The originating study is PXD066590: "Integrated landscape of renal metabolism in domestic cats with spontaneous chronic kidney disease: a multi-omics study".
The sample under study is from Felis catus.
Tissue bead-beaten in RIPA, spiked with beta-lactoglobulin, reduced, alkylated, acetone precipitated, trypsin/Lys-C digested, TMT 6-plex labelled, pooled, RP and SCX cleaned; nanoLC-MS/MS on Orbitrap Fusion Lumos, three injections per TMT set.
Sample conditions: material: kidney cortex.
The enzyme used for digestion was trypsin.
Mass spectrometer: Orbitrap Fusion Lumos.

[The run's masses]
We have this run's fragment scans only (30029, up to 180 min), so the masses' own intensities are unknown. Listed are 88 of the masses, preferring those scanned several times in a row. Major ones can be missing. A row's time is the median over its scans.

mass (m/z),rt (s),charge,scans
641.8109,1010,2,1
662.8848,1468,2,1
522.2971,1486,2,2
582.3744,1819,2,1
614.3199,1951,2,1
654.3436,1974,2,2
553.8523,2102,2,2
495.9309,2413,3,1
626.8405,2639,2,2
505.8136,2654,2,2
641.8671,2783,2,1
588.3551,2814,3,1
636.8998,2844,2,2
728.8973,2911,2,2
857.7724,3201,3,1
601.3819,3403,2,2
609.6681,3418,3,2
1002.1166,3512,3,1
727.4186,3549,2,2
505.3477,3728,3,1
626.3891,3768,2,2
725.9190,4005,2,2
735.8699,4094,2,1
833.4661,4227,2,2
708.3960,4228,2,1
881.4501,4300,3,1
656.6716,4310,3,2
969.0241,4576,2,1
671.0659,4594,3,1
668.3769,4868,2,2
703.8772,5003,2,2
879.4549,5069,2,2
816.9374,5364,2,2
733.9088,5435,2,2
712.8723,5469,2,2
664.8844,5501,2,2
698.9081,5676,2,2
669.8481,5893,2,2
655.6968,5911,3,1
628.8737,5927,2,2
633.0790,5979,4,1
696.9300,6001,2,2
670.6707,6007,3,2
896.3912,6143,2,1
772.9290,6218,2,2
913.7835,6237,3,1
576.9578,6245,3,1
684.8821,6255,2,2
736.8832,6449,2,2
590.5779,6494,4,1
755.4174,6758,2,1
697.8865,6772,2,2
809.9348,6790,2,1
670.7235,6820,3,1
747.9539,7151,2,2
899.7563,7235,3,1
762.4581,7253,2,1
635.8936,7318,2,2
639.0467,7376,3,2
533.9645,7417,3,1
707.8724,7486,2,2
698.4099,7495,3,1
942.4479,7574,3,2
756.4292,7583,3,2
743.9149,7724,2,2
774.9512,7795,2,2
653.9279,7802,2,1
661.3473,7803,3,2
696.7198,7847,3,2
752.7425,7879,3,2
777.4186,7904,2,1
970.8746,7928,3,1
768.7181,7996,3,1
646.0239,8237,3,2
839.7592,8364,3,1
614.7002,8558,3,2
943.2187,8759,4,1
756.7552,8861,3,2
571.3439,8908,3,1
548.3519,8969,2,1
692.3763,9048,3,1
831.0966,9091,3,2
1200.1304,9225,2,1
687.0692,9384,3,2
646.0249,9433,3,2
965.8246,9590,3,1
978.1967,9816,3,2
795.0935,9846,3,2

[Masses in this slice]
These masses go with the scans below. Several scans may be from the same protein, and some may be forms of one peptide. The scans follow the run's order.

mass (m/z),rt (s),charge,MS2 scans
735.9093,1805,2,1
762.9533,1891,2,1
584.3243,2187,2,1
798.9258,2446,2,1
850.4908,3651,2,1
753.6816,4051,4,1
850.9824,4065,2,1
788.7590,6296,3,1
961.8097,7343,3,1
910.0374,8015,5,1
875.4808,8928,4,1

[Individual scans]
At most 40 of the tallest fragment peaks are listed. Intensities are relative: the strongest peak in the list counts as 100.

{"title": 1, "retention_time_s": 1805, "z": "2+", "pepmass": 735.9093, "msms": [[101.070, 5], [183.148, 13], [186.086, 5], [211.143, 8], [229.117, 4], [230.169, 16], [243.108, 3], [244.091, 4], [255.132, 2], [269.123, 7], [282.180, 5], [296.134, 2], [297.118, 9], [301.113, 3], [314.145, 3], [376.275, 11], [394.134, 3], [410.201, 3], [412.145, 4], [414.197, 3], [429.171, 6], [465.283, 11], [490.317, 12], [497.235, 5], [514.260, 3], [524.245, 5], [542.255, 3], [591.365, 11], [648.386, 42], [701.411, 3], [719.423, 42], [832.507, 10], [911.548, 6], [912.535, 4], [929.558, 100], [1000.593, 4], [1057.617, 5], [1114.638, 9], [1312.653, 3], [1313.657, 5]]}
Labelled peaks: 376.275 -> y1 +K[TMT6plex], 490.317 -> y2 +N, 591.365 -> y3 +T, 648.386 -> y4 +G, 719.423 -> y5 +A, 832.507 -> y6 +L, 929.558 -> y7 +P, 465.283 -> y7²⁺, 1000.593 -> y8 +A, 1057.617 -> y9 +G, 1114.638 -> y10 +G, 229.117 -> b2 +LD, 414.197 -> b4 +QG, 542.255 -> b6 +GA, 701.411 -> y5-H2O, 911.548 -> y7-H2O, 912.535 -> y7-NH3, 524.245 -> b6-H2O, 514.260 -> a6, 183.148 -> int(PL-CO), 186.086 -> int(QG), 211.143 -> int(PL), 243.108 -> int(QGG), 244.091 -> int(DQ), 282.180 -> int(APL), 301.113 -> int(DQG), 314.145 -> int(QGGA), 101.070 -> imm. Q, 230.169 -> whole tag
Rank 1: LDQGGAPLAGTNK[TMT6plex] (99%)
Protein: Fructose-bisphosphate aldolase (ALDOB, A0ABI7WN22)

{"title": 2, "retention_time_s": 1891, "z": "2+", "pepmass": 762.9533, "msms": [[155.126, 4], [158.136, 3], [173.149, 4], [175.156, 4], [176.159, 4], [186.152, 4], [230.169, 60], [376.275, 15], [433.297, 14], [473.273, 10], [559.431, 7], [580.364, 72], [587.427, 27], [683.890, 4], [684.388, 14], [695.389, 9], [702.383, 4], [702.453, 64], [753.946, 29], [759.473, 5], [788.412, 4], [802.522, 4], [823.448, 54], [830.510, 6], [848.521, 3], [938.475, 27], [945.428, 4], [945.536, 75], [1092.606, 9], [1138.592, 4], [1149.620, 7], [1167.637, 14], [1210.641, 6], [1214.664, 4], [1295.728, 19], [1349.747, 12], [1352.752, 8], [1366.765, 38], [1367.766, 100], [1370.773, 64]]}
Labelled peaks: 376.275 -> y1 +K[TMT6plex], 433.297 -> y2 +G, 580.364 -> y3 +F, 695.389 -> y4 +D, 823.448 -> y6 +GA, 938.475 -> y7 +D, 587.427 -> b1 +[TMT6plex]-K[TMT6plex], 702.453 -> b2 +D, 759.473 -> b3 +G, 830.510 -> b4 +A, 945.536 -> b5 +D, 473.273 -> b5²⁺, 1092.606 -> b6 +F, 1149.620 -> b7 +G, 559.431 -> a1, 802.522 -> a4, 753.946 -> p-H2O²⁺, 230.169 -> whole tag
Rank 1: [TMT6plex]-K[TMT6plex]DGADFGK[TMT6plex] (99%)
Protein: Fructose-bisphosphate aldolase (ALDOB, A0ABI7WN22)

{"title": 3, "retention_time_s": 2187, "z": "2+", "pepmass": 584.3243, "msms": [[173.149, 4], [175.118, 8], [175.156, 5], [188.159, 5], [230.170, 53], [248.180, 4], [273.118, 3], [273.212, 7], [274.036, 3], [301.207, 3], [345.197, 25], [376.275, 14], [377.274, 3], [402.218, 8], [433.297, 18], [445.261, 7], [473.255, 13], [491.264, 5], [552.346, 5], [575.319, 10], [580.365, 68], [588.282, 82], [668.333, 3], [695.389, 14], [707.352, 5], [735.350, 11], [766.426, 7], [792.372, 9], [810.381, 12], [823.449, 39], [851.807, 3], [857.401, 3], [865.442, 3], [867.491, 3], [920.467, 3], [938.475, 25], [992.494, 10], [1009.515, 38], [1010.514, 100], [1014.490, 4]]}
Against scan 2, this peptide measures about 357.26 Da lighter. Recurring here: that scan's y1, y2, y3, y4 and y6. Moved by the same mass: scan 2's b2 to 345.197 (b1 here), b3 to 402.218 (b2 here), b4 to 473.255 (b3 here), b5 to 588.282 (b4 here), b6 to 735.350 (b5 here).
Labelled peaks: 376.275 -> y1 +K[TMT6plex], 433.297 -> y2 +G, 580.365 -> y3 +F, 695.389 -> y4 +D, 766.426 -> y5 +A, 823.449 -> y6 +G, 345.197 -> b1 +[TMT6plex]-D, 402.218 -> b2 +G, 473.255 -> b3 +A, 588.282 -> b4 +D, 735.350 -> b5 +F, 792.372 -> b6 +G, 445.261 -> a3, 707.352 -> a5, 575.319 -> p-H2O²⁺, 230.170 -> whole tag
Rank 1: [TMT6plex]-DGADFGK[TMT6plex] (99%)
Protein: Fructose-bisphosphate aldolase (ALDOB, A0ABI7WN22)

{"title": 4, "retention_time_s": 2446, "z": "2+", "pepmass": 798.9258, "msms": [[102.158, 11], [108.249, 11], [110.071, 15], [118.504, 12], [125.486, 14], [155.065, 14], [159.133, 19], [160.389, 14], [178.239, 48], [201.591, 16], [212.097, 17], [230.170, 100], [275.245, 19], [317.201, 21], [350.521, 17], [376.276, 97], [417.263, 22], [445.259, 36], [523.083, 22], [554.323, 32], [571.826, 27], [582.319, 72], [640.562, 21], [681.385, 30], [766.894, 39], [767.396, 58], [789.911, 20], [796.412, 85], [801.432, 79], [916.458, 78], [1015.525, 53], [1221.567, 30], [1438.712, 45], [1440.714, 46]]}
Labelled peaks: 376.276 -> y1 +K[TMT6plex], 801.432 -> y4 +FYD, 916.458 -> y5 +D, 1015.525 -> y6 +V, 317.201 -> b1 +[TMT6plex]-S, 445.259 -> b3 +GA, 582.319 -> b4 +H, 681.385 -> b5 +V, 796.412 -> b6 +D, 1221.567 -> b9 +FYD, 417.263 -> a3, 554.323 -> a4, 789.911 -> p-H2O²⁺, 110.071 -> imm. H, 230.170 -> whole tag
Rank 1: [TMT6plex]-SGAHVDFYDK[TMT6plex] (99%)
Protein: Sepiapterin reductase (SPR, A0ABI7XKL8)

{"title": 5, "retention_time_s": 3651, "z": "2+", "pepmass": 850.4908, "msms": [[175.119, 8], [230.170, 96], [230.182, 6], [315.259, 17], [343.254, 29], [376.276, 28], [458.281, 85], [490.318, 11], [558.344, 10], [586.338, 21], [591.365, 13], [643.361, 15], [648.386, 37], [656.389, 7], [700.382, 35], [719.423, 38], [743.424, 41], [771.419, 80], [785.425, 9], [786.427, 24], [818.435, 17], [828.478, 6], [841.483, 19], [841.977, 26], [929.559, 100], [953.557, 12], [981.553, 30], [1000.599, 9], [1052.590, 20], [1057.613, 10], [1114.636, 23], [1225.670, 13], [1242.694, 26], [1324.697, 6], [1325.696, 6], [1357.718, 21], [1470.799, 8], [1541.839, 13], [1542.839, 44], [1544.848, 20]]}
Relative to scan 1, this peptide measures about 229.16 Da heavier. Shared peaks include that scan's y2, y3, y4, y5, y7, y8, y9 and y10. Moved by the same mass: that scan's b2 to 458.281, b4 to 643.361, b6 to 771.419.
Labelled peaks: 376.276 -> y1 +K[TMT6plex], 490.318 -> y2 +N, 591.365 -> y3 +T, 648.386 -> y4 +G, 719.423 -> y5 +A, 929.559 -> y7 +PL, 1000.599 -> y8 +A, 1057.613 -> y9 +G, 1114.636 -> y10 +G, 1242.694 -> y11 +Q, 1357.718 -> y12 +D, 343.254 -> b1 +[TMT6plex]-L, 458.281 -> b2 +D, 586.338 -> b3 +Q, 643.361 -> b4 +G, 700.382 -> b5 +G, 771.419 -> b6 +A, 981.553 -> b8 +PL, 1052.590 -> b9 +A, 1324.697 -> b12 +GTN, 1225.670 -> y11-NH3, 315.259 -> a1, 558.344 -> a3, 743.424 -> a6, 953.557 -> a8, 841.483 -> p-H2O²⁺, 841.977 -> p-NH3²⁺, 230.170 -> whole tag, 1325.696 -> b12 13C
Rank 1: [TMT6plex]-LDQGGAPLAGTNK[TMT6plex] (99%)
Protein: Fructose-bisphosphate aldolase (ALDOB, A0ABI7WN22)

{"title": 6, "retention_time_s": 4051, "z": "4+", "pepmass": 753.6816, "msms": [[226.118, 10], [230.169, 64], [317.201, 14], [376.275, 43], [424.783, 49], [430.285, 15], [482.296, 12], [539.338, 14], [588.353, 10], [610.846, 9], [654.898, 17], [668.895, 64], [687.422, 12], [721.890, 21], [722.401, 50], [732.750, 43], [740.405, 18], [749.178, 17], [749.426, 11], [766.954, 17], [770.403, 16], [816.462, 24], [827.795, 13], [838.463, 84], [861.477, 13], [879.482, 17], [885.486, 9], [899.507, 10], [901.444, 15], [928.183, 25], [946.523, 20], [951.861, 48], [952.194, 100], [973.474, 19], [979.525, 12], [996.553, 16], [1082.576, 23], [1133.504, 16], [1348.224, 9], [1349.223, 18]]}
Labelled peaks: 376.275 -> y1 +K[TMT6plex], 424.783 -> y3²⁺ +K[TMT6plex]D, 482.296 -> y4²⁺ +D, 610.846 -> y7²⁺ +GAE, 740.405 -> y10²⁺ +SAT, 838.463 -> y12²⁺ +PV, 732.750 -> y14³⁺ +YK[TMT6plex], 827.795 -> y17³⁺ +GVE, 861.477 -> y18³⁺ +T, 317.201 -> b1 +[TMT6plex]-S, 430.285 -> b2 +L, 588.353 -> b4 +TG, 687.422 -> b5 +V, 816.462 -> b6 +E, 979.525 -> b7 +Y, 668.895 -> b8²⁺ +K[TMT6plex], 766.954 -> b10²⁺ +PV, 1082.576 -> b17²⁺, 879.482 -> b19³⁺ +K[TMT6plex]D, 749.178 -> p-H2O⁴⁺, 749.426 -> p-NH3⁴⁺, 230.169 -> whole tag
Rank 1: [TMT6plex]-SLTGVEYK[TMT6plex]PVSATGAEDK[TMT6plex]DK[TMT6plex] (99%)
Protein: Glutamate--tRNA ligase (EPRS1, A0ABI7W2Q3)

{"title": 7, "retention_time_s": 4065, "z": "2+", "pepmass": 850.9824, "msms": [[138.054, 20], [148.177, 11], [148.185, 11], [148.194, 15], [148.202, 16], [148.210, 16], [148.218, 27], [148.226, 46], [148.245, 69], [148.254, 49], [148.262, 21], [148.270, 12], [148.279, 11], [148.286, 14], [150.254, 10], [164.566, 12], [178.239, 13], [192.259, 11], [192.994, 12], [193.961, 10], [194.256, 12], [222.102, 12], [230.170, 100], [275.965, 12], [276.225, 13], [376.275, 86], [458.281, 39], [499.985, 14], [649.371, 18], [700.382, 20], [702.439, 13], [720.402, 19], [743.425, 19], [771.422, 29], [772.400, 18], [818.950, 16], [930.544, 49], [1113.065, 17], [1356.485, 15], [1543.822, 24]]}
Compared with scan 5, the neutral mass is about 0.98 Da heavier. The peaks in common include that scan's b2, b5, b6 and y1. Shifted by that mass: that scan's y4 to 649.371, y5 to 720.402, y7 to 930.544.
Labelled peaks: 376.275 -> y1 +K[TMT6plex], 649.371 -> y4 +GTN[Deamidated], 720.402 -> y5 +A, 930.544 -> y7 +PL, 458.281 -> b2 +[TMT6plex]-LD, 700.382 -> b5 +QGG, 771.422 -> b6 +A, 743.425 -> a6, 230.170 -> whole tag
Rank 1: [TMT6plex]-LDQGGAPLAGTN[Deamidated]K[TMT6plex] (95%)
Protein: Fructose-bisphosphate aldolase (ALDOB, A0ABI7WN22)

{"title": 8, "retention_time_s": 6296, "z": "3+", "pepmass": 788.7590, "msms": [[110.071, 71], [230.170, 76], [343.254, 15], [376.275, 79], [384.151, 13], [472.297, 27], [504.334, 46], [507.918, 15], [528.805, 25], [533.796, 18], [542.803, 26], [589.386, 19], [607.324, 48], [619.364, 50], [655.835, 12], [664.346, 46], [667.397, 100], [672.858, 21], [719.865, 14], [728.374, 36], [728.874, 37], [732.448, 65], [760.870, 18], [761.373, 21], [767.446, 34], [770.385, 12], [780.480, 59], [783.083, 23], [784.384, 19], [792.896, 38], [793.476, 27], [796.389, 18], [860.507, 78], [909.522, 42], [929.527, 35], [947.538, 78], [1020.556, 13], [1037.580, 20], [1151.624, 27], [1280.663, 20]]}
Labelled peaks: 376.275 -> y1 +K[TMT6plex], 504.334 -> y2 +Q, 667.397 -> y3 +Y, 780.480 -> y4 +I, 909.522 -> y5 +E, 1037.580 -> y6 +Q, 1151.624 -> y7 +N, 1280.663 -> y8 +E, 343.254 -> b1 +[TMT6plex]-I, 472.297 -> b2 +E, 619.364 -> b3 +F, 732.448 -> b4 +L, 860.507 -> b5 +Q, 947.538 -> b6 +S, 542.803 -> b7²⁺ +H, 607.324 -> b8²⁺ +E, 664.346 -> b9²⁺ +N, 728.374 -> b10²⁺ +Q, 792.896 -> b11²⁺ +E, 1020.556 -> y6-NH3, 929.527 -> b6-H2O, 533.796 -> b7-H2O²⁺, 655.835 -> b9-NH3²⁺, 719.865 -> b10-NH3²⁺, 784.384 -> b11-NH3²⁺, 783.083 -> p-NH3³⁺, 110.071 -> imm. H, 230.170 -> whole tag, 728.874 -> b10²⁺ 13C
Rank 1: [TMT6plex]-IEFLQSHENQEIYQK[TMT6plex] (99%)
Protein: Importin subunit alpha (KPNA5, A0ABI7XM86)

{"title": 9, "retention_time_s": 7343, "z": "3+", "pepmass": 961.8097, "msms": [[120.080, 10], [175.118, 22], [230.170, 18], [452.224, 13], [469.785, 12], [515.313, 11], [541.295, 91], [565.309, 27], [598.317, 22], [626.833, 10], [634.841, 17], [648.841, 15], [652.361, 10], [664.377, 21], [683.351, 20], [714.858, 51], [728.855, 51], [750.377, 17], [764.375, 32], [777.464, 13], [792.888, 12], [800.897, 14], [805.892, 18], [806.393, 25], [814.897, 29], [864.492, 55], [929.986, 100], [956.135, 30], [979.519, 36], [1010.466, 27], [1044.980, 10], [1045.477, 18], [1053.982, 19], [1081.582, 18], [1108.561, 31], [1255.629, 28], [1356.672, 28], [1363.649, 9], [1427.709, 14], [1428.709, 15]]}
Labelled peaks: 175.118 -> y1 +R, 452.224 -> y3 +YN, 565.309 -> y4 +L, 664.377 -> y5 +V, 777.464 -> y6 +L, 864.492 -> y7 +S, 979.519 -> y8 +D, 1108.561 -> y9 +E, 1255.629 -> y10 +F, 1356.672 -> y11 +T, 1427.709 -> y12 +A, 515.313 -> b2 +[TMT6plex]-ER, 1081.582 -> b8, 541.295 -> b8²⁺, 598.317 -> b9²⁺ +N, 648.841 -> b10²⁺ +T, 728.855 -> b11²⁺ +C[Carbamidomethyl], 764.375 -> b12²⁺ +A, 814.897 -> b13²⁺ +T, 1010.466 -> b16²⁺ +FED, 1053.982 -> b17²⁺ +S, 652.361 -> b4-NH3, 805.892 -> b13-H2O²⁺, 1044.980 -> b17-H2O²⁺, 1045.477 -> b17-NH3²⁺, 956.135 -> p-NH3³⁺, 120.080 -> imm. F, 230.170 -> whole tag, 806.393 -> b13-H2O²⁺ 13C, 1428.709 -> y12 13C
Rank 1: [TMT6plex]-ERPGPSLDNTC[Carbamidomethyl]ATFEDSLVLYNR (99%)
Protein: Glutamate--tRNA ligase (EPRS1, A0ABI7W2Q3)

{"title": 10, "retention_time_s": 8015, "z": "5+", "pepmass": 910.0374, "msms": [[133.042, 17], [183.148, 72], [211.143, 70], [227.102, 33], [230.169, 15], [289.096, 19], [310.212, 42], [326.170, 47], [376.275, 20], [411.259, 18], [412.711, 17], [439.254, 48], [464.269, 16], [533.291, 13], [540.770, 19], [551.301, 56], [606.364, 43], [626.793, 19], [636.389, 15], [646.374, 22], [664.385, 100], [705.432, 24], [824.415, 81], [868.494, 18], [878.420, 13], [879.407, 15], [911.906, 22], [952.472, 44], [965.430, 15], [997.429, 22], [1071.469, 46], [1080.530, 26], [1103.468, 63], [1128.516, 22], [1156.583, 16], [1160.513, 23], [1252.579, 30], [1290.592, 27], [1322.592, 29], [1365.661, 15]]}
Labelled peaks: 376.275 -> y1 +K[TMT6plex], 606.364 -> y3 +TE, 705.432 -> y4 +V, 868.494 -> y5 +Y, 1156.583 -> y7 +C[Carbamidomethyl]Q, 997.429 -> y14²⁺, 1103.468 -> y16²⁺ +PD, 1322.592 -> y20²⁺, 464.269 -> b2 +[TMT6plex]-YA, 551.301 -> b3 +S, 664.385 -> b4 +I, 824.415 -> b5 +C[Carbamidomethyl], 952.472 -> b6 +Q, 1080.530 -> b7 +Q, 1252.579 -> b9 +N[Deamidated]G, 1365.661 -> b10 +L, 965.430 -> y14-CH4SO²⁺, 1071.469 -> y16-CH4SO²⁺, 1290.592 -> y20-CH4SO²⁺, 533.291 -> b3-H2O, 646.374 -> b4-H2O, 636.389 -> a4, 183.148 -> int(PI-CO), 211.143 -> int(PI), 227.102 -> int(EP), 289.096 -> int(C[Carbamidomethyl]Q), 310.212 -> int(LVP), 326.170 -> int(VEP), 439.254 -> int(PIVE), 133.042 -> imm. C(cam), 230.169 -> whole tag
Rank 1: [TMT6plex]-YASIC[Carbamidomethyl]QQN[Deamidated]GLVPIVEPEVLPDGDHDM[Oxidation]EHC[Carbamidomethyl]QYVTEK[TMT6plex] (85%)
Protein: Fructose-bisphosphate aldolase (ALDOB, A0ABI7WN22)

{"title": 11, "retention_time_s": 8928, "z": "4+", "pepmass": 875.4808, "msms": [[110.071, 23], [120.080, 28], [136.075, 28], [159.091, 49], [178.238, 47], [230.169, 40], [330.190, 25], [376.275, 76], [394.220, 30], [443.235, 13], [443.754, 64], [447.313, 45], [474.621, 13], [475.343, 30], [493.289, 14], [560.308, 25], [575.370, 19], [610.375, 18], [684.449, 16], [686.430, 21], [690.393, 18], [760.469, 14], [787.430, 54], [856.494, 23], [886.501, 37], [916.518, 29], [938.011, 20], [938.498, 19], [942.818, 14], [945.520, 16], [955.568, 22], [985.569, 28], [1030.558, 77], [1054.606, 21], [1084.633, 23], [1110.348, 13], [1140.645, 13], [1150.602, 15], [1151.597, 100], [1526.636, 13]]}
Labelled peaks: 376.275 -> y1 +K[TMT6plex], 447.313 -> y2 +A, 938.011 -> y15²⁺, 1151.597 -> y19²⁺, 560.308 -> b3 +[TMT6plex]-VAC[Carbamidomethyl], 787.430 -> b5 +VQ, 886.501 -> b6 +V, 985.569 -> b7 +V, 1084.633 -> b8 +V, 230.169 -> whole tag
Rank 1: [TMT6plex]-VAC[Carbamidomethyl]VQVVVIPC[Carbamidomethyl]GITNALSEEDRDALIAK[TMT6plex] (90%)
Protein: Glutamate--tRNA ligase (EPRS1, A0ABI7W2Q3)
Probable second peptide in the scan: [TMT6plex]-EILVGDVGQTVDDPYATFVK[TMT6plex], 3+, precursor 875.48. Ions: 475.343 -> y2, 684.449 -> b4, 856.494 -> b6, 955.568 -> b7, 1054.606 -> y7, 1140.645 -> b9

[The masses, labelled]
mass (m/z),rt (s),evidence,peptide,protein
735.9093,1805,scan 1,LDQGGAPLAGTNK[TMT6plex],ALDOB
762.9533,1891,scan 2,[TMT6plex]-K[TMT6plex]DGADFGK[TMT6plex],ALDOB
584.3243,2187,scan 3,[TMT6plex]-DGADFGK[TMT6plex],ALDOB
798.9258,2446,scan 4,[TMT6plex]-SGAHVDFYDK[TMT6plex],SPR
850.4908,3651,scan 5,[TMT6plex]-LDQGGAPLAGTNK[TMT6plex],ALDOB
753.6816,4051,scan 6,[TMT6plex]-SLTGVEYK[TMT6plex]PVSATGAEDK[TMT6plex]DK[TMT6plex],EPRS1
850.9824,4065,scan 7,[TMT6plex]-LDQGGAPLAGTN[Deamidated]K[TMT6plex],ALDOB
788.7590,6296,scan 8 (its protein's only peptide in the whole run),[TMT6plex]-IEFLQSHENQEIYQK[TMT6plex],KPNA5 (rests on one peptide)
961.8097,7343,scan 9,[TMT6plex]-ERPGPSLDNTC[Carbamidomethyl]ATFEDSLVLYNR,EPRS1
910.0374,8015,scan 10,[TMT6plex]-YASIC[Carbamidomethyl]QQN[Deamidated]GLVPIVEPEVLPDGDHDM[Oxidation]EHC[Carbamidomethyl]QYVTEK[TMT6plex],ALDOB
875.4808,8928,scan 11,[TMT6plex]-VAC[Carbamidomethyl]VQVVVIPC[Carbamidomethyl]GITNALSEEDRDALIAK[TMT6plex],EPRS1

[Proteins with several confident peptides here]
- Scans 1, 2, 3, 5, 7 and 10: 4 peptides of Fructose-bisphosphate aldolase (ALDOB, A0ABI7WN22). These scans cover residues 137-149, 168-175 and 202-236 of its 392 residues.
- Scans 6, 9 and 11: 3 peptides of Glutamate--tRNA ligase (EPRS1, A0ABI7W2Q3). These scans cover residues 741-763, 950-969 and 1305-1332 of its 1576 residues.